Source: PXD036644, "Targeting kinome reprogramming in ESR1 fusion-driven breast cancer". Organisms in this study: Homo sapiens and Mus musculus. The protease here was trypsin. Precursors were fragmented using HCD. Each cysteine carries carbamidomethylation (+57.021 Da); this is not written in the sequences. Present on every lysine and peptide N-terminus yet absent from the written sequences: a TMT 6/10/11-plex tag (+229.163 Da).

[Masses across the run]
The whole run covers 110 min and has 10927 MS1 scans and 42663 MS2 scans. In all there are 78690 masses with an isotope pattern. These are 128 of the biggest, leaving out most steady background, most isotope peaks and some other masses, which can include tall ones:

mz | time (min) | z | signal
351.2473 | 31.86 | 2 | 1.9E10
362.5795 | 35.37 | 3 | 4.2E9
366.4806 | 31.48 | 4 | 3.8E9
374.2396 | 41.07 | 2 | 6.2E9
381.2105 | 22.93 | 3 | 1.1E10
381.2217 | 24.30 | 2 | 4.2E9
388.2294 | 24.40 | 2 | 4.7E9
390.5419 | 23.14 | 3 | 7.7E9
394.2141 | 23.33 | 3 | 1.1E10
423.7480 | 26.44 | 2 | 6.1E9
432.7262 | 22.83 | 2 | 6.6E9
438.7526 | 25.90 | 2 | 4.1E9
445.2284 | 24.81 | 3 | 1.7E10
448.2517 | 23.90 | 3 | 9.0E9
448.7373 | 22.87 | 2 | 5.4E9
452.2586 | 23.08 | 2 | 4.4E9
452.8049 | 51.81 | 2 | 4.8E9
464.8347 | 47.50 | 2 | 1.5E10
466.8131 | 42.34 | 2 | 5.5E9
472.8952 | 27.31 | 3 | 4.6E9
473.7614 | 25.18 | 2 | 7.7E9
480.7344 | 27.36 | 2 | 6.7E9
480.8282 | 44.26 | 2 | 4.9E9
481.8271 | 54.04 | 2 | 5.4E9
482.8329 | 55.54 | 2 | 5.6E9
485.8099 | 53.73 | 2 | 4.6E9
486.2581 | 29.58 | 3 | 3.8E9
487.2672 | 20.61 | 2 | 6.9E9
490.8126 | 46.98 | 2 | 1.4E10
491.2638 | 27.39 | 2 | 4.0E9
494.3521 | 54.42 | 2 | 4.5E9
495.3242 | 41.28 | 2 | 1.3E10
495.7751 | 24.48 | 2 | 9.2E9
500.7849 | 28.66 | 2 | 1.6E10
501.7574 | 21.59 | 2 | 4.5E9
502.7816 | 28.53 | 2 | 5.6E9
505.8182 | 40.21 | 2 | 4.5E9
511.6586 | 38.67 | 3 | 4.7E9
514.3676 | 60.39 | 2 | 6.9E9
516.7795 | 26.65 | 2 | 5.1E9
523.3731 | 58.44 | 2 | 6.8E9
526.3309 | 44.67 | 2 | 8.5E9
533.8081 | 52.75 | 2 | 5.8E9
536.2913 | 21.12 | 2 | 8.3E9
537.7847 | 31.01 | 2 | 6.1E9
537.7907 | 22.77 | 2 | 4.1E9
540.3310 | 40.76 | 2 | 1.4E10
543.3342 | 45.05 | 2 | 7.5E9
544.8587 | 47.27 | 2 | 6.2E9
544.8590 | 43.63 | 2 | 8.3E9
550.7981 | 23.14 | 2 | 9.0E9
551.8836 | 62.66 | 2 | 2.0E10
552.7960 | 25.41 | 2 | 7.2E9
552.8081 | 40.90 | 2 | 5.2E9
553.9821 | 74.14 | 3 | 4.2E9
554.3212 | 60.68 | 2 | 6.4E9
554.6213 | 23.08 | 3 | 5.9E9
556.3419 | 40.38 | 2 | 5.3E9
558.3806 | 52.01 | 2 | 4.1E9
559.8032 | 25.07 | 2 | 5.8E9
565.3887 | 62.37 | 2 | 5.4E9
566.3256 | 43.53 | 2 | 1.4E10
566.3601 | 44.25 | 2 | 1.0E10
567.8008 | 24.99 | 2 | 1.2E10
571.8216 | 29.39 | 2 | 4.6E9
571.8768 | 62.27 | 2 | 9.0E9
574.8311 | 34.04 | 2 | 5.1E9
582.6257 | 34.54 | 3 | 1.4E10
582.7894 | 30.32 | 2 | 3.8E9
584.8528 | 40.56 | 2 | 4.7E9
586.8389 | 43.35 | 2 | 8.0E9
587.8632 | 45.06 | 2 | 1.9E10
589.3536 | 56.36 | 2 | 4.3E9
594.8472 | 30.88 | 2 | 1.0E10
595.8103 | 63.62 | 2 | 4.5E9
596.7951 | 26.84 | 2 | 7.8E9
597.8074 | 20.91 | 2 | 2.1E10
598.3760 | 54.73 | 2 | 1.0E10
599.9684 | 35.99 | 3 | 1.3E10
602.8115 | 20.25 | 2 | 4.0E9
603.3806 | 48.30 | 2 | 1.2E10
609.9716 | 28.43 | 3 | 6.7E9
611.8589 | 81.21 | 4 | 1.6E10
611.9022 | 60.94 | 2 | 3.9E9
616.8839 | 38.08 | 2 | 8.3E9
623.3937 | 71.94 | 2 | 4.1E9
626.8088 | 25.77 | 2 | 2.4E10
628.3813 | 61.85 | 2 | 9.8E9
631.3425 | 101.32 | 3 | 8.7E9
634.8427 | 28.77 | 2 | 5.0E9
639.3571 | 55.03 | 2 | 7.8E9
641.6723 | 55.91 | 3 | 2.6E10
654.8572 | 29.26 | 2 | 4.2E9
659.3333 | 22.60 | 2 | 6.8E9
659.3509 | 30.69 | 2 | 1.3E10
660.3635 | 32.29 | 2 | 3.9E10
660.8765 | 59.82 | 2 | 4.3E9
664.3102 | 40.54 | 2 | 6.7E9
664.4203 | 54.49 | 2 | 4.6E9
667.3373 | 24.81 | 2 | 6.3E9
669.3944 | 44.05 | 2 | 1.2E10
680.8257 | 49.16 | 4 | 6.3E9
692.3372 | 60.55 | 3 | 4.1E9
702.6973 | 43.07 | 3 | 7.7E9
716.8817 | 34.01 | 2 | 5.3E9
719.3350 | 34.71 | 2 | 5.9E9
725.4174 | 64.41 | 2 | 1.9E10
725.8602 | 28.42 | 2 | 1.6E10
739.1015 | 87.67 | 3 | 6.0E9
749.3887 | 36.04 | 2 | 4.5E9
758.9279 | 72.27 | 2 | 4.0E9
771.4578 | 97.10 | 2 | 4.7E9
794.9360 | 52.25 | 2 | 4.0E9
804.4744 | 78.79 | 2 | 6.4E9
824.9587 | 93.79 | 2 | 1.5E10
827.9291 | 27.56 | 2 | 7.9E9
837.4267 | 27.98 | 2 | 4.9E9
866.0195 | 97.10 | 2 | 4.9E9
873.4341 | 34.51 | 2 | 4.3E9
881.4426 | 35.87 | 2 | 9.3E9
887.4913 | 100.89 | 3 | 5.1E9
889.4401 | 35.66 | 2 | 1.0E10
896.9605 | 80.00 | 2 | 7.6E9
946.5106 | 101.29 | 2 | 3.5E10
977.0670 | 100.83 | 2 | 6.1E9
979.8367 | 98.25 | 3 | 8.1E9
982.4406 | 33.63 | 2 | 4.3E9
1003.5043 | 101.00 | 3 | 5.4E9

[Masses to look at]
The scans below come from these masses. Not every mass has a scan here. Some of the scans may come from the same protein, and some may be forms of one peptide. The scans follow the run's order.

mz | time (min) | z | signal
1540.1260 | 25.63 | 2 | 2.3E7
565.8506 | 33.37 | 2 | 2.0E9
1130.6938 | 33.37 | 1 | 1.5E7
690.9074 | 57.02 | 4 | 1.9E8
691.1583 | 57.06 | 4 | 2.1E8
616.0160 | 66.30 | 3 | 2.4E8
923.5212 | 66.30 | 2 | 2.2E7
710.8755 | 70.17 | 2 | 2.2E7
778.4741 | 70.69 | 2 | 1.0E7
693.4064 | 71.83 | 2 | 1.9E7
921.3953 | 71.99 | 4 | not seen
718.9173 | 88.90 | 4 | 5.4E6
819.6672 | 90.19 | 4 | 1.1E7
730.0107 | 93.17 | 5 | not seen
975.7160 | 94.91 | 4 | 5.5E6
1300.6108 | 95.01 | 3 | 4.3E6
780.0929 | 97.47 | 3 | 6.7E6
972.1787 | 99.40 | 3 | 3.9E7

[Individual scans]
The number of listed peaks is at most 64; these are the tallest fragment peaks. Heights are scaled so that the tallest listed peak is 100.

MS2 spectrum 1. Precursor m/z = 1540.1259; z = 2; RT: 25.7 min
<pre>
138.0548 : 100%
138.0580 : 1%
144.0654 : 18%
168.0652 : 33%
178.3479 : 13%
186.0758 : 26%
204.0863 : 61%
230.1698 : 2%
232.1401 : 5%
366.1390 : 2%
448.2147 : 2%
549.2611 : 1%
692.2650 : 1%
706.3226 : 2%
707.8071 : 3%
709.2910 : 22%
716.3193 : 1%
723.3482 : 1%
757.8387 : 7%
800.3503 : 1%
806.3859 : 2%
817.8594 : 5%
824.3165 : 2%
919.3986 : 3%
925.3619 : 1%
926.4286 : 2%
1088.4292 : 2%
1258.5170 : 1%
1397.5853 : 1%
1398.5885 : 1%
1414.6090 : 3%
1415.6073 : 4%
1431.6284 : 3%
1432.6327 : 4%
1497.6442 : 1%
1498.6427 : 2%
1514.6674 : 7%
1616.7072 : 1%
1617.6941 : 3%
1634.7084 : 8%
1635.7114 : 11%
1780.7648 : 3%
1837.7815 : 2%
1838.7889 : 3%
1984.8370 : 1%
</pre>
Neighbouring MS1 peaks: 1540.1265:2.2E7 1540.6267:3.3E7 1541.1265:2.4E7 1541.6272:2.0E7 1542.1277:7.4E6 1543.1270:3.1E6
Peptide: N(HexNAc5Hex3Fuc1)YTDCTSEGR, probability 0.90
Peak assignments: y2+ +GR = 232.14, y4+ +SE = 448.21, y5+ +T = 549.26, y6+ +C = 709.29, y7+ +D = 824.32, y8+ +T = 925.36, y9+ +Y = 1088.43, b4+ = 723.35, y6-NH3+ = 692.27, b4-NH3+ = 706.32, ox HexNAc fragment = 138.05, ox HexNAc fragment = 144.07, ox HexNAc-2H2O = 168.07, ox HexNAc-H2O = 186.08, ox HexNAc = 204.09, ox HexHexNAc = 366.14, Y0++ = 716.32, Y1++ = 817.86, Y2++ = 919.40, Y0+ = 1431.63, Y1+ = 1634.71, Y1+Fuc+ = 1780.76, Y2+ = 1837.78, tag ion = 230.17, Y0+ isotope = 1432.63, Y1+ isotope = 1635.71, Y2+ isotope = 1838.79

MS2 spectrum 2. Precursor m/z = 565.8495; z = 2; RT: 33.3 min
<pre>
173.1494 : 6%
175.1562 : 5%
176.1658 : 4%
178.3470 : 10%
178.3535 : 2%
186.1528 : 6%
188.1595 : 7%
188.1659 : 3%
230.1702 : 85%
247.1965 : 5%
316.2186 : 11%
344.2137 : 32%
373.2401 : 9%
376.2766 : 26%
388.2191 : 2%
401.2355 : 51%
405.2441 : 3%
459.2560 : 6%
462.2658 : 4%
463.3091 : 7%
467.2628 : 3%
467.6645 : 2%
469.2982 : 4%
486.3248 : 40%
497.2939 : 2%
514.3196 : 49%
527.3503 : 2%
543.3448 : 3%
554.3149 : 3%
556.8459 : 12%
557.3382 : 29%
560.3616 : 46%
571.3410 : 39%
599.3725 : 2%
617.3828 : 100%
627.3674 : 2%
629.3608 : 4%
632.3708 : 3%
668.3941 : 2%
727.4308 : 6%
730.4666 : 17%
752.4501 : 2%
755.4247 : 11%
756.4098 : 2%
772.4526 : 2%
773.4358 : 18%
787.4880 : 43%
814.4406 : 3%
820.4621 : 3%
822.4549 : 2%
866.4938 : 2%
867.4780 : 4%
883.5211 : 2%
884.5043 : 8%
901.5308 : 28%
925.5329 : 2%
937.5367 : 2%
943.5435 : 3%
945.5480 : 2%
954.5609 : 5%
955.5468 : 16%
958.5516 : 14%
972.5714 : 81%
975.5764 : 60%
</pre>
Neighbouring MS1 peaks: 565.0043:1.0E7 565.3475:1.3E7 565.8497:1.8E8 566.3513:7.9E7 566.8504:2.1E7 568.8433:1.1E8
Peptide: NGLGPSK, probability 0.99
Peak assignments: y1+ +K = 376.28, y2+ +S = 463.31, y3+ +P = 560.36, y4+ +G = 617.38, y5+ +L = 730.47, y6+ +G = 787.49, b1+ +N = 344.21, b2+ +G = 401.24, b3+ +L = 514.32, b4+ +G = 571.34, b5+ +P = 668.39, b6+ +S = 755.42, y4-H2O+ = 599.37, b3-NH3+ = 497.29, b4-NH3+ = 554.31, a1+ = 316.22, a2+ = 373.24, a3+ = 486.32, a4+ = 543.34, a6+ = 727.43, parent-H2O++ = 556.85, parent-NH3++ = 557.34, tag ion = 230.17

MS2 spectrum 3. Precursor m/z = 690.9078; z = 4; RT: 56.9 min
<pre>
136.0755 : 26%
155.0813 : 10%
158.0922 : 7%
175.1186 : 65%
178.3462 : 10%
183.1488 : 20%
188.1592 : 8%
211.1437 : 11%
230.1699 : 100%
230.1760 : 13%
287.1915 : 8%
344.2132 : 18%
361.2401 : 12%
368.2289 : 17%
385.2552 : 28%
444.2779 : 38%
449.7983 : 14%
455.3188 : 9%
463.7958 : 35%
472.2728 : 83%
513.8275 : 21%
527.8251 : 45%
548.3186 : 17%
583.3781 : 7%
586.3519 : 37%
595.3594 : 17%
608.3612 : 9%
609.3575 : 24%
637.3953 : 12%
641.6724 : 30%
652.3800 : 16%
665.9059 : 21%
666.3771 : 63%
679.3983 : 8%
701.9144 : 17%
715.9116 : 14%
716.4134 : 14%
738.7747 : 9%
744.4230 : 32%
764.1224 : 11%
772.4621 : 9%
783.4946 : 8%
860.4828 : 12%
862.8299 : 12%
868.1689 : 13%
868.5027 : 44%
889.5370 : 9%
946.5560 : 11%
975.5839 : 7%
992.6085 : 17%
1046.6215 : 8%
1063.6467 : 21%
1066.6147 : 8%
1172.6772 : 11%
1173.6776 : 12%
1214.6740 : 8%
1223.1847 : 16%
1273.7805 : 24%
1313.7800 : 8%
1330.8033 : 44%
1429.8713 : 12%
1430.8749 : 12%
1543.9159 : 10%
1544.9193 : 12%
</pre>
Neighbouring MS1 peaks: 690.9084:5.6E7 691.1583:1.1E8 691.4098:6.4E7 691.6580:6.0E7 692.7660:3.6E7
Peptide: GGQPKQYNVGPLASKYPLR, probability 0.99
Peak assignments: y1+ +R = 175.12, y3+ +PL = 385.26, y4+ +Y = 548.32, y6+ +SK = 992.61, y7+ +A = 1063.65, y9+ +PL = 1273.78, y9++ = 637.40, y10+ +G = 1330.80, y10++ = 665.91, y10+++ = 444.28, y11+ +V = 1429.87, y12+ +N = 1543.92, y12++ = 772.46, b1+ +G = 287.19, b2+ +G = 344.21, b3+ +Q = 472.27, b5++ +PK = 463.80, b6++ +Q = 527.83, b7++ +Y = 609.36, b8++ +N = 666.38, b9++ +V = 715.91, b10++ +G = 744.42, y1-NH3+ = 158.09, y3-NH3+ = 368.23, y6-NH3+ = 975.58, y7-NH3+ = 1046.62, y10-NH3+ = 1313.78, internal-GP = 155.08, internal-PL-CO = 183.15, internal-PL = 211.14, internal-PK = 455.32, internal-QPK = 583.38, internal-SKY = 608.36, internal-ASKY = 679.40, internal-PKQYN = 860.48, internal-PLASKY = 889.54, Imm-Y = 136.08, tag ion = 230.17, b9++ isotope = 716.41, y11+ isotope = 1430.87, y12+ isotope = 1544.92

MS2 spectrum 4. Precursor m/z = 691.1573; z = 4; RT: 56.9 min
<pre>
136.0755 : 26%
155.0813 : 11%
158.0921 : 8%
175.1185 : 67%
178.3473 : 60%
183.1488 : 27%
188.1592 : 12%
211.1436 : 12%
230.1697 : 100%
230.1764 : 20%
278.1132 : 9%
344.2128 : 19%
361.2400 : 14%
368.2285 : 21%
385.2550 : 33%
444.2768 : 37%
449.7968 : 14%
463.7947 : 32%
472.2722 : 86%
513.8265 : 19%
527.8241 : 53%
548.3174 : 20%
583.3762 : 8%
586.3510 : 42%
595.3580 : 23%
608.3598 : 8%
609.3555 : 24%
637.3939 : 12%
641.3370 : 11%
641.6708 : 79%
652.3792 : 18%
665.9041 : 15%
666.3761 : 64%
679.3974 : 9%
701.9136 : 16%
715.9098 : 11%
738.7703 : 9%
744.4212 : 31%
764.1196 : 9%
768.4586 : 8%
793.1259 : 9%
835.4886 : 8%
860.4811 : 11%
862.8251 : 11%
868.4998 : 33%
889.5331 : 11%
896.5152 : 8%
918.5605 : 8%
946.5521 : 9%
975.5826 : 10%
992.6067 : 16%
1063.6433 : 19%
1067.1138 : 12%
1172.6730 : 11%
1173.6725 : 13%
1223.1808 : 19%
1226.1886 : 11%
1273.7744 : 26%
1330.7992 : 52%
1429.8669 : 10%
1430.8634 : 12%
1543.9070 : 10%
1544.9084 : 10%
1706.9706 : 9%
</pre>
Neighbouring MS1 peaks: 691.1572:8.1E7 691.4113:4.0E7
Peptide: GGQPKQYNVGPLASKYPLR at M+1, probability 0.99
Peak assignments: y1+ +R = 175.12, y3+ +PL = 385.26, y4+ +Y = 548.32, y6+ +SK = 992.61, y7+ +A = 1063.64, y9+ +PL = 1273.77, y9++ = 637.39, y10+ +G = 1330.80, y10++ = 665.90, y10+++ = 444.28, y11+ +V = 1429.87, y12+ +N = 1543.91, y13+ +Y = 1706.97, b2+ +GG = 344.21, b3+ +Q = 472.27, b5++ +PK = 463.79, b6++ +Q = 527.82, b7++ +Y = 609.36, b8++ +N = 666.38, b9++ +V = 715.91, b10++ +G = 744.42, y1-NH3+ = 158.09, y3-NH3+ = 368.23, y6-NH3+ = 975.58, internal-GP = 155.08, internal-PL-CO = 183.15, internal-PL = 211.14, internal-YN = 278.11, internal-QPK = 583.38, internal-SKY = 608.36, internal-ASKY = 679.40, internal-PKQYN = 860.48, internal-PLASKY = 889.53, Imm-Y = 136.08, tag ion = 230.17, y11+ isotope = 1430.86, y12+ isotope = 1544.91

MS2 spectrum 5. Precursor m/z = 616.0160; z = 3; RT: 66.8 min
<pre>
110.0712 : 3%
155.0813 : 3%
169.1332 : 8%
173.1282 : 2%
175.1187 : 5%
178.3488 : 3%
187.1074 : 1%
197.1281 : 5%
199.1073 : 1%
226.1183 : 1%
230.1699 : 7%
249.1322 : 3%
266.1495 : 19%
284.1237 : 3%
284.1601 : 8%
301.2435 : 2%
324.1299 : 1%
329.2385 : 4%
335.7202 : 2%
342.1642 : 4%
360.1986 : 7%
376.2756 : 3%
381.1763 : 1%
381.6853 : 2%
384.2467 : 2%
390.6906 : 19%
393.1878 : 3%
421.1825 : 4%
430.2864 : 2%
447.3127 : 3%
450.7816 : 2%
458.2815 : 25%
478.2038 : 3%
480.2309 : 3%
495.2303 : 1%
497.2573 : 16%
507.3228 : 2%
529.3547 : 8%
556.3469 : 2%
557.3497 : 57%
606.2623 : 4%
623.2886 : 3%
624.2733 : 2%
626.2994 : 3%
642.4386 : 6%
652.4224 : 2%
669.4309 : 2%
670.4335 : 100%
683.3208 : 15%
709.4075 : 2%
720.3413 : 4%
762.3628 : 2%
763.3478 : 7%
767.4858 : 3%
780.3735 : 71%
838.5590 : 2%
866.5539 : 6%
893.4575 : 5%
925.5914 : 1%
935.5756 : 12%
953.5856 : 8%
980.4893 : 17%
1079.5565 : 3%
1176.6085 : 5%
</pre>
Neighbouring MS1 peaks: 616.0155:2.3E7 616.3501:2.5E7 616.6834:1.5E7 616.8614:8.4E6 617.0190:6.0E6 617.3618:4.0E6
Peptide: VEVLPVSLPGEHGQR, probability 0.99
Peak assignments: y1+ +R = 175.12, y3+ +GQ = 360.20, y4+ +H = 497.26, y4++ = 249.13, y5+ +E = 626.30, y6+ +G = 683.32, y6++ = 342.16, y7+ +P = 780.37, y7++ = 390.69, y8+ +L = 893.46, y9+ +S = 980.49, y10+ +V = 1079.56, y11+ +P = 1176.61, b1+ +V = 329.24, b2+ +E = 458.28, b3+ +V = 557.35, b4+ +L = 670.43, b5+ +P = 767.49, b6+ +V = 866.55, b7+ +S = 953.59, y4-NH3+ = 480.23, y7-H2O+ = 762.36, y7-NH3+ = 763.35, y7-H2O++ = 381.69, b4-H2O+ = 652.42, b7-H2O+ = 935.58, a1+ = 301.24, a2+ = 430.29, a3+ = 529.35, a4+ = 642.44, a6+ = 838.56, a7+ = 925.59, internal-PG = 155.08, internal-PV-CO = 169.13, internal-VS = 187.11, internal-PV = 197.13, internal-PVS-H2O = 266.15, internal-PGE = 284.12, internal-PVS = 284.16, internal-GEH = 324.13, internal-PGEH = 421.18, internal-PGEHG = 478.20, internal-PGEHGQ = 606.26, Imm-H = 110.07, tag ion = 230.17

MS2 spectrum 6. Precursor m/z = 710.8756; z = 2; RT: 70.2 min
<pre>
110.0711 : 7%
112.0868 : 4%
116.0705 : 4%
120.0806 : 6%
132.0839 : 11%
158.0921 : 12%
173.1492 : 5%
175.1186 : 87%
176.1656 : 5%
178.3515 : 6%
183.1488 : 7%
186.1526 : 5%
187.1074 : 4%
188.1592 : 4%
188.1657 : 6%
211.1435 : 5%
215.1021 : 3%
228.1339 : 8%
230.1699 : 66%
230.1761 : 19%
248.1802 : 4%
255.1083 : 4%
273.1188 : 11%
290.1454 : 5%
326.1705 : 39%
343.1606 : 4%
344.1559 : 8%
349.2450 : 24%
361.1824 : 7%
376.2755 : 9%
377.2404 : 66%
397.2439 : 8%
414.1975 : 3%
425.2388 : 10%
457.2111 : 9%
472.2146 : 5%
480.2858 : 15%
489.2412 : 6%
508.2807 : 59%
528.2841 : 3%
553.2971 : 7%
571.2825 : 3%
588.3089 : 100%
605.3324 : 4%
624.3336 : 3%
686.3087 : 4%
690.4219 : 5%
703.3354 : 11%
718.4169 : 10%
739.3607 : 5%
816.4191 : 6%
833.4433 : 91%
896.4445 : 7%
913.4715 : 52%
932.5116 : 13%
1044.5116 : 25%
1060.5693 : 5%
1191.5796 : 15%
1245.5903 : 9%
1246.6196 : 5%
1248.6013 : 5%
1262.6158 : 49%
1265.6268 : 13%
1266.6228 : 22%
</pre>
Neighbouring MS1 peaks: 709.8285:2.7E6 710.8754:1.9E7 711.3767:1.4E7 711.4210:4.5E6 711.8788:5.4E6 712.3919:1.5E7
Peptide: FMPLDVQADR, probability 0.99
Peak assignments: y1+ +R = 175.12, y2+ +D = 290.15, y3+ +A = 361.18, y4+ +Q = 489.24, y5+ +V = 588.31, y6+ +D = 703.34, y7+ +L = 816.42, y8+ +P = 913.47, y9+ +M = 1044.51, b1+ +F = 377.24, b2+ +M = 508.28, b3+ +P = 605.33, b4+ +L = 718.42, b5+ +D = 833.44, b6+ +V = 932.51, b7+ +Q = 1060.57, y1-NH3+ = 158.09, y2-NH3+ = 273.12, y3-NH3+ = 344.16, y4-NH3+ = 472.21, y5-NH3+ = 571.28, y6-NH3+ = 686.31, y8-NH3+ = 896.44, a1+ = 349.25, a2+ = 480.29, a4+ = 690.42, internal-PL-CO = 183.15, internal-DV-CO = 187.11, internal-PL = 211.14, internal-DV = 215.10, internal-VQ = 228.13, internal-PLD = 326.17, internal-DVQ = 343.16, internal-DVQA = 414.20, internal-PLDV = 425.24, internal-MPLD = 457.21, internal-PLDVQ = 553.30, internal-PLDVQA = 624.33, Imm-R-NH3 = 112.09, Imm-F = 120.08, tag ion = 230.17

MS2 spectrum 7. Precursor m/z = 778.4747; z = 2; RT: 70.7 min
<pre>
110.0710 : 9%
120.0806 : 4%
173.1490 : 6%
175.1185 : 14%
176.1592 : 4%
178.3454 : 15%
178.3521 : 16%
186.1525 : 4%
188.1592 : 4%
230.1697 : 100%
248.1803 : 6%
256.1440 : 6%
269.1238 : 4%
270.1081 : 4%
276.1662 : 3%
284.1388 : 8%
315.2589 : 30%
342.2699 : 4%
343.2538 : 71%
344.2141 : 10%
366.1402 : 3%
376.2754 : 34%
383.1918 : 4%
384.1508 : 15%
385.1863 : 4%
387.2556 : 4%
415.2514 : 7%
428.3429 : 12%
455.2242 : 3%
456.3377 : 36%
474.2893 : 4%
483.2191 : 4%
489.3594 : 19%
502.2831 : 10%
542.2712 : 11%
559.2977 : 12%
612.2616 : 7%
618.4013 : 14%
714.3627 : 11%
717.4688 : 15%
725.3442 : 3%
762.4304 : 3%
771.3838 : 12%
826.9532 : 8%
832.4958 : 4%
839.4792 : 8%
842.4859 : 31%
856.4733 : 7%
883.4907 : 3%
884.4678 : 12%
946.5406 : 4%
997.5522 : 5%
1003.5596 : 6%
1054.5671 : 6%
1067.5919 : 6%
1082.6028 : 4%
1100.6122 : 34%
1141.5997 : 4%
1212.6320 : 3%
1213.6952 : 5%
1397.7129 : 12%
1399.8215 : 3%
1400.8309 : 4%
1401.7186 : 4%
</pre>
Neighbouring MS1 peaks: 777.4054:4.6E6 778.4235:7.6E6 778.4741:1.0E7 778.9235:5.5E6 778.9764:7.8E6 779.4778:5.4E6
Peptide: LLPGNDVEIK, probability 0.99
Peak assignments: y1+ +K = 376.28, y2+ +I = 489.36, y3+ +E = 618.40, y4+ +V = 717.47, y5+ +D = 832.50, y6+ +N = 946.54, y7+ +G = 1003.56, y7++ = 502.28, y8+ +P = 1100.61, y9+ +L = 1213.70, b1+ +L = 343.25, b2+ +L = 456.34, b6+ = 839.48, b8+ +VE = 1067.59, y8-H2O+ = 1082.60, a1+ = 315.26, a2+ = 428.34, internal-PGN = 269.12, internal-PGND = 384.15, internal-PGNDV = 483.22, internal-PGNDVE = 612.26, tag ion = 230.17

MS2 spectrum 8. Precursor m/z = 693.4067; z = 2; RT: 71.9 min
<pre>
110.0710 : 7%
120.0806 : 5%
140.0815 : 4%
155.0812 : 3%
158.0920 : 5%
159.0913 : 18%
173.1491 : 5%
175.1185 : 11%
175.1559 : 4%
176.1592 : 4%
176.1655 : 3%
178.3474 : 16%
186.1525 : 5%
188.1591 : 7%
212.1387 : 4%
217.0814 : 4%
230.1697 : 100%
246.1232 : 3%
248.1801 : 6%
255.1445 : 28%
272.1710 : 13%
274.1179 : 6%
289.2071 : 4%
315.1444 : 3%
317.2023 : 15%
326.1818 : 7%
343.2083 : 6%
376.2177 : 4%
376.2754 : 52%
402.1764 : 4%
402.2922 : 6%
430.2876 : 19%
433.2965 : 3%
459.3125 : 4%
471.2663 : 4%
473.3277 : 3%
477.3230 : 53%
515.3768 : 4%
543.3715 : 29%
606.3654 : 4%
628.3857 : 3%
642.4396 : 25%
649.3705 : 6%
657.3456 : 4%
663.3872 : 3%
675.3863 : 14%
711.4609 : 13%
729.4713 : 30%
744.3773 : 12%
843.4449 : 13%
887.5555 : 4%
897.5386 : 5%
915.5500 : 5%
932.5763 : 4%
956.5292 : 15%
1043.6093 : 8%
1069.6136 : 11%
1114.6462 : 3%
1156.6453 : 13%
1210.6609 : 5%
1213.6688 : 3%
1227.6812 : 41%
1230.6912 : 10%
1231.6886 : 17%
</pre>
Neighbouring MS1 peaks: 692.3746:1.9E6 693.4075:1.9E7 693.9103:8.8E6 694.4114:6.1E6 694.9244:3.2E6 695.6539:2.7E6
Peptide: SLLVSWQAPR, probability 0.99
Peak assignments: y1+ +R = 175.12, y2+ +P = 272.17, y3+ +A = 343.21, y4+ +Q = 471.27, y5+ +W = 657.35, y6+ +S = 744.38, y7+ +V = 843.44, y8+ +L = 956.53, y9+ +L = 1069.61, b1+ +S = 317.20, b2+ +L = 430.29, b3+ +L = 543.37, b4+ +V = 642.44, b5+ +S = 729.47, b6+ +W = 915.55, b7+ +Q = 1043.61, b8+ +A = 1114.65, y1-NH3+ = 158.09, y2-NH3+ = 255.14, y3-NH3+ = 326.18, b5-H2O+ = 711.46, b6-H2O+ = 897.54, a1+ = 289.21, a2+ = 402.29, a3+ = 515.38, a6+ = 887.56, internal-SW-CO = 246.12, internal-SW = 274.12, internal-WQ = 315.14, internal-SWQ = 402.18, Imm-W = 159.09, tag ion = 230.17

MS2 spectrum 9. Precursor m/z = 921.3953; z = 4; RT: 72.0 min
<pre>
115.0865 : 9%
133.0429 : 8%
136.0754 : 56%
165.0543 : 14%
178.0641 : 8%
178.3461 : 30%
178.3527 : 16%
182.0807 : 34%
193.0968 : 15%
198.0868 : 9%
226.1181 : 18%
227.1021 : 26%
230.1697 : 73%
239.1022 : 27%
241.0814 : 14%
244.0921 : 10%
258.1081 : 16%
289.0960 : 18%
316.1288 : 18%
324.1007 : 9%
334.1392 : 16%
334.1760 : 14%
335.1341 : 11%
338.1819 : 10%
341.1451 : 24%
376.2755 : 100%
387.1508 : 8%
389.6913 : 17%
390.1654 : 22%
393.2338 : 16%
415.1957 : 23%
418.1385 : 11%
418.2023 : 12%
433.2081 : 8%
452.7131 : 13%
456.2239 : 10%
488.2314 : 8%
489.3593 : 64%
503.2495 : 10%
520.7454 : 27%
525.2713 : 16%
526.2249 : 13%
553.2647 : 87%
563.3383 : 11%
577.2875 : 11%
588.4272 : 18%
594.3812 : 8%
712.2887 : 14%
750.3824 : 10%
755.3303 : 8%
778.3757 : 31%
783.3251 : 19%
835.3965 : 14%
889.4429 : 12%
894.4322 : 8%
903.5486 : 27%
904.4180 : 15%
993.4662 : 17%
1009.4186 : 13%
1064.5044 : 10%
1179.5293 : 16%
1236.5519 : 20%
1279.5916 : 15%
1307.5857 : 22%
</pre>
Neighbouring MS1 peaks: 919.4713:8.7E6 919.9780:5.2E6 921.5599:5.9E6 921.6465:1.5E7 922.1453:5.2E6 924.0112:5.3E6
Peptide: YCPQGSAADGAPAGDGQGEAPEYLAYCQEEAGY at M+1, probability 0.90
Peak assignments: y1+ +Y = 182.08, y2+ +G = 239.10, b1+ +Y = 393.23, b2+ +C = 553.26, b4+ +PQ = 778.38, b5+ +G = 835.40, b7+ +SA = 993.47, b8+ +A = 1064.50, b9+ +D = 1179.53, b10+ +G = 1236.55, b11+ +A = 1307.59, b6-H2O+ = 904.42, a2+ = 525.27, a4+ = 750.38, a11+ = 1279.59, internal-GAP = 226.12, internal-ADG = 244.09, internal-AAD = 258.11, internal-DGAP = 341.15, internal-QEE = 387.15, internal-PEY = 390.17, internal-CQE = 418.14, internal-PEYL = 503.25, internal-PAGDGQ = 526.22, Imm-C(cam) = 133.04, Imm-Y = 136.08, tag ion = 230.17

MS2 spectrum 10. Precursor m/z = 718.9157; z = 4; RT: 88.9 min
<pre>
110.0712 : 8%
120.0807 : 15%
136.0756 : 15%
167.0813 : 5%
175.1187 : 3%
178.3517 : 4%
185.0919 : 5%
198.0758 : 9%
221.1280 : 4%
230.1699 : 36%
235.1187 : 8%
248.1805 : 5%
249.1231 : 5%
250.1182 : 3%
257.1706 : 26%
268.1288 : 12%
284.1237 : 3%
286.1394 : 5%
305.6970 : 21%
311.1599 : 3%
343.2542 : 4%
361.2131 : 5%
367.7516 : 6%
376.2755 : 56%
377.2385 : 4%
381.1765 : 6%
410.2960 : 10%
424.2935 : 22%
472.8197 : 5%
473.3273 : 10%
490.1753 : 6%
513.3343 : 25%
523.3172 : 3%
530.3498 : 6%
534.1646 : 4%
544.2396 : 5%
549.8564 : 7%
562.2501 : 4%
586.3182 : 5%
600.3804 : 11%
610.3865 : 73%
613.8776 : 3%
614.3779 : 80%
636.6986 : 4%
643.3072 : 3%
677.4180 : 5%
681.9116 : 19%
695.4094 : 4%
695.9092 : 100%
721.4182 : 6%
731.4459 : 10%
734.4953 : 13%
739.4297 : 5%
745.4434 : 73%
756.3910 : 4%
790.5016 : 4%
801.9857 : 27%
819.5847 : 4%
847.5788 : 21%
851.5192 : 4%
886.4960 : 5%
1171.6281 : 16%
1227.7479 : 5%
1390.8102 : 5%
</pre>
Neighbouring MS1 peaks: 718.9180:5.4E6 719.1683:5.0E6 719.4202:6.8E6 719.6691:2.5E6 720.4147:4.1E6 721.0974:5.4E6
Peptide: FKLPPGEYVLVPSTFEPHK, probability 0.99
Peak assignments: y1+ +K = 376.28, y2+ +H = 513.33, y2++ = 257.17, y3+ +P = 610.39, y3++ = 305.70, y4+ +E = 739.43, y5+ +F = 886.50, y8+ +PST = 1171.63, y8++ = 586.32, b1+ +F = 377.24, b2+ +K = 734.50, b2++ = 367.75, b3+ +L = 847.58, b3++ = 424.29, b4++ +P = 472.82, b6++ +PG = 549.86, b7+ +E = 1227.75, b7++ = 614.38, b8+ +Y = 1390.81, b8++ = 695.91, b9++ +V = 745.44, b10++ +L = 801.99, b11++ +V = 851.52, y4-H2O+ = 721.42, y4-H2O++ = 361.21, a3+ = 819.58, internal-PS-H2O = 167.08, internal-PS = 185.09, internal-TF-CO = 221.13, internal-PH = 235.12, internal-TF = 249.12, internal-PST-H2O = 268.13, internal-PGE = 284.12, internal-PST = 286.14, internal-PPGE = 381.18, internal-PPGEY = 544.24, internal-PSTFE = 562.25, internal-PPGEYV = 643.31, Imm-H = 110.07, Imm-F = 120.08, Imm-Y = 136.08, tag ion = 230.17

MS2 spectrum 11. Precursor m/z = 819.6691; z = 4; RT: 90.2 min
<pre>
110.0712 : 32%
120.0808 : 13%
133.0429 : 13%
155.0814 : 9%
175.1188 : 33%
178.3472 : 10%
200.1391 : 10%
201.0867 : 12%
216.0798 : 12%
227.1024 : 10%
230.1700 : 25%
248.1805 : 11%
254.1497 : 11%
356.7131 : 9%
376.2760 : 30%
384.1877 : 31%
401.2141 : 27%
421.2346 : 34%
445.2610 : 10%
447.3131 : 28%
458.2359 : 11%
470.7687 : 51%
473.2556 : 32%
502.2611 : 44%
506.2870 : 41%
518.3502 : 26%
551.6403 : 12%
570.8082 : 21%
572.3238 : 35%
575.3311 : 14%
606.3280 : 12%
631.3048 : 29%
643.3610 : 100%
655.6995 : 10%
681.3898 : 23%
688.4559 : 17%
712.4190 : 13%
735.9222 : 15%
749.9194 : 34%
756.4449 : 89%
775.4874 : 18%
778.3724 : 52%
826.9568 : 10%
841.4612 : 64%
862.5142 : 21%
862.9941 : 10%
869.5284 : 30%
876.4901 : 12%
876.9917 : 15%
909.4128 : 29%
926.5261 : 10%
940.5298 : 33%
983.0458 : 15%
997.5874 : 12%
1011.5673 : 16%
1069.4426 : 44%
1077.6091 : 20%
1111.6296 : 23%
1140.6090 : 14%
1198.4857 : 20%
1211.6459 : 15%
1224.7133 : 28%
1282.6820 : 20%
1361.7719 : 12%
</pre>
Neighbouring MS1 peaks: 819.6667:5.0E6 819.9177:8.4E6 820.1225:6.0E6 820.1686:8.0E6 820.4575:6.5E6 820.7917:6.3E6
Peptide: NEVAILQNLHHPGVVNLECMFETPER, probability 0.99
Peak assignments: y1+ +R = 175.12, y3+ +PE = 401.21, y4+ +T = 502.26, y5+ +E = 631.30, y6+ +F = 778.37, y7+ +M = 909.41, y8+ +C = 1069.44, y9+ +E = 1198.49, b2+ +NE = 473.26, b3+ +V = 572.32, b4+ +A = 643.36, b5+ +I = 756.44, b6+ +L = 869.53, b7+ +Q = 997.59, b8+ +N = 1111.63, b9+ +L = 1224.71, b10+ +H = 1361.77, b10++ = 681.39, b11++ +H = 749.92, b13++ +PG = 826.96, b13+++ = 551.64, b14++ +V = 876.49, b16++ +VN = 983.05, b16+++ = 655.70, y3-NH3+ = 384.19, a2+ = 445.26, internal-PG = 155.08, internal-PE = 227.10, internal-PGV = 254.15, Imm-H = 110.07, Imm-F = 120.08, Imm-C(cam) = 133.04, tag ion = 230.17, b14++ isotope = 876.99
Likely interfering peptide: SQGPLEVAEAAVSQSSGLAAK [z=3] - y1+ = 376.28, y2+ = 447.31, y3+ = 518.35, y5+ = 688.46, b5+ = 712.42, y6+ = 775.49, b6+ = 841.46, y7+ = 862.51, b7+ = 940.53, b8+ = 1011.57, y9+ = 1077.61, b9+ = 1140.61, b10+ = 1211.65, b11+ = 1282.68

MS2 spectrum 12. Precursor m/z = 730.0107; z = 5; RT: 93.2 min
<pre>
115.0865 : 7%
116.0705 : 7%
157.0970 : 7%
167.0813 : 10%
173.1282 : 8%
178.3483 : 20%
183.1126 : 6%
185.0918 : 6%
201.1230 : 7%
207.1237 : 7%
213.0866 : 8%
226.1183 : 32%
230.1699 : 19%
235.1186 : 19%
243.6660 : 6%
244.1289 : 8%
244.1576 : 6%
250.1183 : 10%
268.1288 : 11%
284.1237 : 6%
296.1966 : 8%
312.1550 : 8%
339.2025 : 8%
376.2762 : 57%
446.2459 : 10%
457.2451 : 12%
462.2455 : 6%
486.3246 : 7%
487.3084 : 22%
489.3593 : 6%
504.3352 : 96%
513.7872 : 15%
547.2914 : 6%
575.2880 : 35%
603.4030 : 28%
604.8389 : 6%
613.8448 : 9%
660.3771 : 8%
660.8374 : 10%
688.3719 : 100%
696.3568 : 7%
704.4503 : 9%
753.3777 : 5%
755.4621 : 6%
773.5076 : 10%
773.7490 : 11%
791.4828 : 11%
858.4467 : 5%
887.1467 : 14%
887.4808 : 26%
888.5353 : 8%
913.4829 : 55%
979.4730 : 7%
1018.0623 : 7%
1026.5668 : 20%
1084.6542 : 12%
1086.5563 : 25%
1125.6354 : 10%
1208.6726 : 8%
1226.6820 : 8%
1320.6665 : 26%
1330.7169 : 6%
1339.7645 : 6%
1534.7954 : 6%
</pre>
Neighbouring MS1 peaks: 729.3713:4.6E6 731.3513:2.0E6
Peptide: TDELPQLVTLPHPNLHGPEILDVPSTVQK, probability 0.99
Peak assignments: y1+ +K = 376.28, y2+ +Q = 504.34, y3+ +V = 603.40, y4+ +T = 704.45, y5+ +S = 791.48, y6+ +P = 888.54, b2+ +TD = 446.25, b3+ +E = 575.29, b4+ +L = 688.37, b6+ +PQ = 913.48, b7+ +L = 1026.57, b8+ +V = 1125.64, b9+ +T = 1226.68, b10+ +L = 1339.76, b16++ = 1018.06, b22+++ = 887.15, y2-H2O+ = 486.32, y2-NH3+ = 487.31, y2-NH3++ = 244.16, b9-H2O+ = 1208.67, a3+ = 547.29, a4+ = 660.38, internal-PS-CO = 157.10, internal-PS-H2O = 167.08, internal-VT-CO = 173.13, internal-VT-H2O = 183.11, internal-PS = 185.09, internal-VT = 201.12, internal-PH-CO = 207.12, internal-PQ = 226.12, internal-PH = 235.12, internal-GPE = 284.12, internal-DVP = 312.16, internal-LPQ = 339.20, internal-HPNL = 462.25, internal-PHPNLH = 696.36, tag ion = 230.17, b22+++ isotope = 887.48

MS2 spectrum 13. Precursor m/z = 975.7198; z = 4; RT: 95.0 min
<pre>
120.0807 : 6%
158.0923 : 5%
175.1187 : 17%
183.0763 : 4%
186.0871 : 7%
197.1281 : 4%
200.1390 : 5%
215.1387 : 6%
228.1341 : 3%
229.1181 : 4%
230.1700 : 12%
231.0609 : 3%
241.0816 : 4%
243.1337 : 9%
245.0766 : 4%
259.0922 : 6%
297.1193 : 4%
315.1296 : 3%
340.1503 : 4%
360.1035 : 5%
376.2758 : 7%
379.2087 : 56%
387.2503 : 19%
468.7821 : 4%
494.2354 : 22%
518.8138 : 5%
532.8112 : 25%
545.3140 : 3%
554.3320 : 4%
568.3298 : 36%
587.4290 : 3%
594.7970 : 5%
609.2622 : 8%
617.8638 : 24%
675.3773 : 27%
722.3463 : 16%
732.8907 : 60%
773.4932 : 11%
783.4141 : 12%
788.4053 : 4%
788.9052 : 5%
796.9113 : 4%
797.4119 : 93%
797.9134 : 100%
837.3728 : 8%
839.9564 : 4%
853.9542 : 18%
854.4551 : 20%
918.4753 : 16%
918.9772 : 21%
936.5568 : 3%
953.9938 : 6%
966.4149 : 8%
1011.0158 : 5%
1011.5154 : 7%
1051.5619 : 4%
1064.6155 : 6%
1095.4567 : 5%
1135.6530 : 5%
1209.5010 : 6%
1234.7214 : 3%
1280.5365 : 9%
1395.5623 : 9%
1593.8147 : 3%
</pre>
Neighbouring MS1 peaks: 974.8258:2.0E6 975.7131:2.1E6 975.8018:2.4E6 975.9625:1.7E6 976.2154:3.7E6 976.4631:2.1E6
Peptide: KADYQAVDDEIEANIEEIDANEEDIDDGFR, probability 0.90
Peak assignments: y1+ +R = 175.12, y3+ +GF = 379.21, y4+ +D = 494.24, y5+ +D = 609.26, y6+ +I = 722.35, y7+ +D = 837.37, y8+ +E = 966.41, y9+ +E = 1095.46, y10+ +N = 1209.50, y11+ +A = 1280.54, y12+ +D = 1395.56, b1+ +K = 587.43, b3+ +AD = 773.49, b3++ = 387.25, b4+ +Y = 936.56, b4++ = 468.78, b5+ +Q = 1064.62, b5++ = 532.81, b6+ +A = 1135.65, b6++ = 568.33, b7+ +V = 1234.72, b7++ = 617.86, b8++ +D = 675.38, b9++ +D = 732.89, b10+ +E = 1593.81, b10++ = 797.41, b11++ +I = 853.95, b12++ +E = 918.48, b13++ +A = 953.99, b14++ +N = 1011.02, y1-NH3+ = 158.09, b10-H2O++ = 788.41, b10-NH3++ = 788.91, internal-AN = 186.09, internal-NI-CO = 200.14, internal-EI-CO = 215.14, internal-NI = 228.13, internal-ID = 229.12, internal-DD = 231.06, internal-EE-H2O = 241.08, internal-EI = 243.13, internal-DE = 245.08, internal-EE = 259.09, internal-EAN-H2O = 297.12, internal-EAN = 315.13, internal-DDE = 360.10, Imm-F = 120.08, tag ion = 230.17, b10++ isotope = 797.91, b11++ isotope = 854.46, b12++ isotope = 918.98, b14++ isotope = 1011.52

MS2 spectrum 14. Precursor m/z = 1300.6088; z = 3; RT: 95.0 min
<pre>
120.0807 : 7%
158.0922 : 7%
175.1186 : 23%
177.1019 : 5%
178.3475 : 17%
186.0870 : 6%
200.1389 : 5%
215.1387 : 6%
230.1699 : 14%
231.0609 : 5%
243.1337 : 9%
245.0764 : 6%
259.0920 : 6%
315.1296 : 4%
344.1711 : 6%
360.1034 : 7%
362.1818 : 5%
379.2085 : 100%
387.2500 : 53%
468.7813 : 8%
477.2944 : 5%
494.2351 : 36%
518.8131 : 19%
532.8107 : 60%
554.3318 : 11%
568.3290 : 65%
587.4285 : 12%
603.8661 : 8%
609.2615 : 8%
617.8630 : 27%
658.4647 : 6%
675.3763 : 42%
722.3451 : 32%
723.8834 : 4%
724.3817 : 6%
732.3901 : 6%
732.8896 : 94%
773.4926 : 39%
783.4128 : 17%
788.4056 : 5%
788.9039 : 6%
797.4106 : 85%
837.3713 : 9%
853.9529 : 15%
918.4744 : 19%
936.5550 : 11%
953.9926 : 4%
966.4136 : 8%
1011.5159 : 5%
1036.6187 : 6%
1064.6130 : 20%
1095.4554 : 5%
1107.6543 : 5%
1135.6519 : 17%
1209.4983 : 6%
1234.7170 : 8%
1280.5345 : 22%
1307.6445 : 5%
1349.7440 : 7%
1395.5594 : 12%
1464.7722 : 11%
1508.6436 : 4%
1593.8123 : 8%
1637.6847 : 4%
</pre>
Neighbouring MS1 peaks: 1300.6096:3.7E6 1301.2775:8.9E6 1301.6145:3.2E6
Same neutral mass as scan 13, at another charge and at about the same time. Recurring here: scan 13's y5+, y6+, y7+, y8+, y9+, y10+, y11+ and y12+.
Peptide: KADYQAVDDEIEANIEEIDANEEDIDDGFR, probability 0.99
Peak assignments: y1+ +R = 175.12, y3+ +GF = 379.21, y4+ +D = 494.24, y5+ +D = 609.26, y6+ +I = 722.35, y7+ +D = 837.37, y8+ +E = 966.41, y9+ +E = 1095.46, y10+ +N = 1209.50, y11+ +A = 1280.53, y12+ +D = 1395.56, y13+ +I = 1508.64, y14+ +E = 1637.68, b1+ +K = 587.43, b2+ +A = 658.46, b3+ +D = 773.49, b3++ = 387.25, b4+ +Y = 936.56, b4++ = 468.78, b5+ +Q = 1064.61, b5++ = 532.81, b6+ +A = 1135.65, b6++ = 568.33, b7+ +V = 1234.72, b7++ = 617.86, b8+ +D = 1349.74, b8++ = 675.38, b9+ +D = 1464.77, b9++ = 732.89, b10+ +E = 1593.81, b10++ = 797.41, b11++ +I = 853.95, b12++ +E = 918.47, b13++ +A = 953.99, y1-NH3+ = 158.09, y3-NH3+ = 362.18, b9-H2O++ = 723.88, b9-NH3++ = 724.38, b10-H2O++ = 788.41, b10-NH3++ = 788.90, a5+ = 1036.62, a6+ = 1107.65, internal-AN = 186.09, internal-EI-CO = 215.14, internal-DD = 231.06, internal-EI = 243.13, internal-DE = 245.08, internal-EE = 259.09, internal-EAN = 315.13, internal-DDE = 360.10, Imm-F = 120.08, tag ion = 230.17

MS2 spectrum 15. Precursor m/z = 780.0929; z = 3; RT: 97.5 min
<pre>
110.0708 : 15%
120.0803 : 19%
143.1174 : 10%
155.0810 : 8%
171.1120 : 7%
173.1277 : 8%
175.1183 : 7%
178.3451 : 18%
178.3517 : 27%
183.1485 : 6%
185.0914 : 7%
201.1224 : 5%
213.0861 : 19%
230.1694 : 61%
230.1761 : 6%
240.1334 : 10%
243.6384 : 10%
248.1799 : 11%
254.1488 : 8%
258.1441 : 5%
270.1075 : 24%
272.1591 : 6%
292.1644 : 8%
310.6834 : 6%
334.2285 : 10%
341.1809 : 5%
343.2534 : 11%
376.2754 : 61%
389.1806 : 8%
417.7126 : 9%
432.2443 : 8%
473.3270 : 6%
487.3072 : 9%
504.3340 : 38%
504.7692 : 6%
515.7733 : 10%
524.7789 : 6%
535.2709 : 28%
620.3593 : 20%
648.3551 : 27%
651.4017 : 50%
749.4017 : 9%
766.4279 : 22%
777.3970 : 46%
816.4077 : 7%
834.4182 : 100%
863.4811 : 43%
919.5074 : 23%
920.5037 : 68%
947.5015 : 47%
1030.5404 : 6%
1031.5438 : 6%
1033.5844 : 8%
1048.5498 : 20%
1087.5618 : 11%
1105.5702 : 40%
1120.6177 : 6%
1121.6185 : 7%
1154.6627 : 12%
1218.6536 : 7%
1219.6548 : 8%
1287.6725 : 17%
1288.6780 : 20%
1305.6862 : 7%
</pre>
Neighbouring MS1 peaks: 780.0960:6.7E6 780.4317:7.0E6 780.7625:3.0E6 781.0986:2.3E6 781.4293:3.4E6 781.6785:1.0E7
Peptide: SW(diox)IEGLTGLSIGPDFQK, probability 0.90
Peak assignments: y1+ +K = 376.28, y2+ +Q = 504.33, y3+ +F = 651.40, y4+ +D = 766.43, y5+ +P = 863.48, y5++ = 432.24, y6+ +G = 920.50, y7+ +I = 1033.58, y8+ +S = 1120.62, b2+ +SW(diox) = 535.27, b3+ +I = 648.36, b4+ +E = 777.40, b5+ +G = 834.42, b6+ +L = 947.50, b7+ +T = 1048.55, b8+ +G = 1105.57, b9+ +L = 1218.65, b10+ +S = 1305.69, y2-NH3+ = 487.31, y4-NH3+ = 749.40, b5-H2O+ = 816.41, b7-H2O+ = 1030.54, b8-H2O+ = 1087.56, b10-H2O+ = 1287.67, a3+ = 620.36, a6+ = 919.51, internal-GL-CO = 143.12, internal-GP = 155.08, internal-GL = 171.11, internal-LS-CO = 173.13, internal-PD-CO = 185.09, internal-LS = 201.12, internal-PD = 213.09, internal-GLS-H2O = 240.13, internal-GLT-H2O = 254.15, internal-GLS = 258.14, internal-GPD = 270.11, internal-GLT = 272.16, Imm-F = 120.08, tag ion = 230.17, b7-H2O+ isotope = 1031.54, y8+ isotope = 1121.62, b9+ isotope = 1219.65, b10-H2O+ isotope = 1288.68

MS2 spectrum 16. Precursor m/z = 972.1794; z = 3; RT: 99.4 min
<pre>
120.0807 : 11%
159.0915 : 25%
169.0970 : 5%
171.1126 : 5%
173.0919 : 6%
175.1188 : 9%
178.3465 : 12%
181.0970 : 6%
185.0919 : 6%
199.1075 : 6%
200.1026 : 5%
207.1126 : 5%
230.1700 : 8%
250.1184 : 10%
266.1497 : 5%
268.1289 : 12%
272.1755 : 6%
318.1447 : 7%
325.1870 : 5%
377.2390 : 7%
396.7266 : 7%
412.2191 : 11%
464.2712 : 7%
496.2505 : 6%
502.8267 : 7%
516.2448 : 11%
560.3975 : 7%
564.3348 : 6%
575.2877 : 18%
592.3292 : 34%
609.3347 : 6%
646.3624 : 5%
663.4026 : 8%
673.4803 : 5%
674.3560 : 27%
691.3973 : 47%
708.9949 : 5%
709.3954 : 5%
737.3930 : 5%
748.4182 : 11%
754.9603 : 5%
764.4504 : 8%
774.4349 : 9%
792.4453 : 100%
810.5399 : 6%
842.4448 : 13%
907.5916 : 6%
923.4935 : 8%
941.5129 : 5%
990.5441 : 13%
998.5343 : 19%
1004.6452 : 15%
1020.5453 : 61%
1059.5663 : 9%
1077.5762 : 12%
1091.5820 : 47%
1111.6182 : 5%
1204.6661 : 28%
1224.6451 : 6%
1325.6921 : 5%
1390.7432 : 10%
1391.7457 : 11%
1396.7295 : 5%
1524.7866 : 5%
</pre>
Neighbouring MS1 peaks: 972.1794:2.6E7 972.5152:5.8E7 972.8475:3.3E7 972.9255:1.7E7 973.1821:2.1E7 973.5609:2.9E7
Peptide: FSQVTPTSFTAQWIAPSVQLTGYR, probability 0.99
Peak assignments: y1+ +R = 175.12, y4+ +TGY = 496.25, y5+ +L = 609.33, y6+ +Q = 737.39, y8+ +SV = 923.49, y9+ +P = 1020.55, y10+ +A = 1091.58, y11+ +I = 1204.67, y12+ +W = 1390.74, b1+ +F = 377.24, b2+ +S = 464.27, b3+ +Q = 592.33, b4+ +V = 691.40, b5+ +T = 792.45, b7+ +PT = 990.54, b8+ +S = 1077.58, b9+ +F = 1224.65, b10+ +T = 1325.69, b11+ +A = 1396.73, b12+ +Q = 1524.79, b5-H2O+ = 774.43, b8-H2O+ = 1059.57, a3+ = 564.33, a4+ = 663.40, a5+ = 764.45, internal-AP = 169.10, internal-TP-CO = 171.11, internal-TA = 173.09, internal-TP-H2O = 181.10, internal-PS = 185.09, internal-TP = 199.11, internal-AQ = 200.10, internal-PSVQ = 412.22, Imm-F = 120.08, Imm-W = 159.09, tag ion = 230.17, y12+ isotope = 1391.75

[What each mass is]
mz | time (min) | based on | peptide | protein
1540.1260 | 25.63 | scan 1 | N(HexNAc5Hex3Fuc1)YTDCTSEGR | Fn1
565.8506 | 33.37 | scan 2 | NGLGPSK | Fn1
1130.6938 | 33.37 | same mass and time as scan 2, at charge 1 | NGLGPSK | Fn1
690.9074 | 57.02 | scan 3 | GGQPKQYNVGPLASKYPLR | Fn1
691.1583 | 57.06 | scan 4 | GGQPKQYNVGPLASKYPLR at M+1 | Fn1
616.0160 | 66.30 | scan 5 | VEVLPVSLPGEHGQR | Fn1
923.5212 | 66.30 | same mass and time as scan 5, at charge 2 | VEVLPVSLPGEHGQR | Fn1
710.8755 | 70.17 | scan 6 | FMPLDVQADR | Fn1
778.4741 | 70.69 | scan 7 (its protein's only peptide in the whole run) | LLPGNDVEIK | SASS6 (rests on one peptide)
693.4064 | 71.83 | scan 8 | SLLVSWQAPR | Fn1
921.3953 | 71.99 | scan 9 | YCPQGSAADGAPAGDGQGEAPEYLAYCQEEAGY at M+1 | Cnn2
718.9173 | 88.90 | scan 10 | FKLPPGEYVLVPSTFEPHK | Capn2
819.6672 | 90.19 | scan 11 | NEVAILQNLHHPGVVNLECMFETPER | PRKD1
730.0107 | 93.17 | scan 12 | TDELPQLVTLPHPNLHGPEILDVPSTVQK | Fn1
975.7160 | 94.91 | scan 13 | KADYQAVDDEIEANIEEIDANEEDIDDGFR | Capn2
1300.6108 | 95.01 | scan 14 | KADYQAVDDEIEANIEEIDANEEDIDDGFR | Capn2
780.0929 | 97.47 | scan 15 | SW(diox)IEGLTGLSIGPDFQK | Cnn2
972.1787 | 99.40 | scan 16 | FSQVTPTSFTAQWIAPSVQLTGYR | Fn1

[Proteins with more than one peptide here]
- Scans 1, 2, 3, 4, 5, 6, 8, 12 and 16: 8 peptides of Fibronectin (Fn1, P11276, Mus musculus). These scans cover residues 430-439, 938-952, 1035-1053, 1670-1676, 1820-1843, 2008-2017, 2081-2109 and 2463-2472 of its 2477 residues.
- Scans 9 and 15: 2 peptides of Calponin-2 (Cnn2, Q08093, Mus musculus). These scans cover residues 36-52 and 273-305 of its 305 residues.
- Scans 10, 13 and 14: 2 peptides of Calpain-2 catalytic subunit (Capn2, O08529, Mus musculus). These scans cover residues 475-493 and 506-535 of its 700 residues.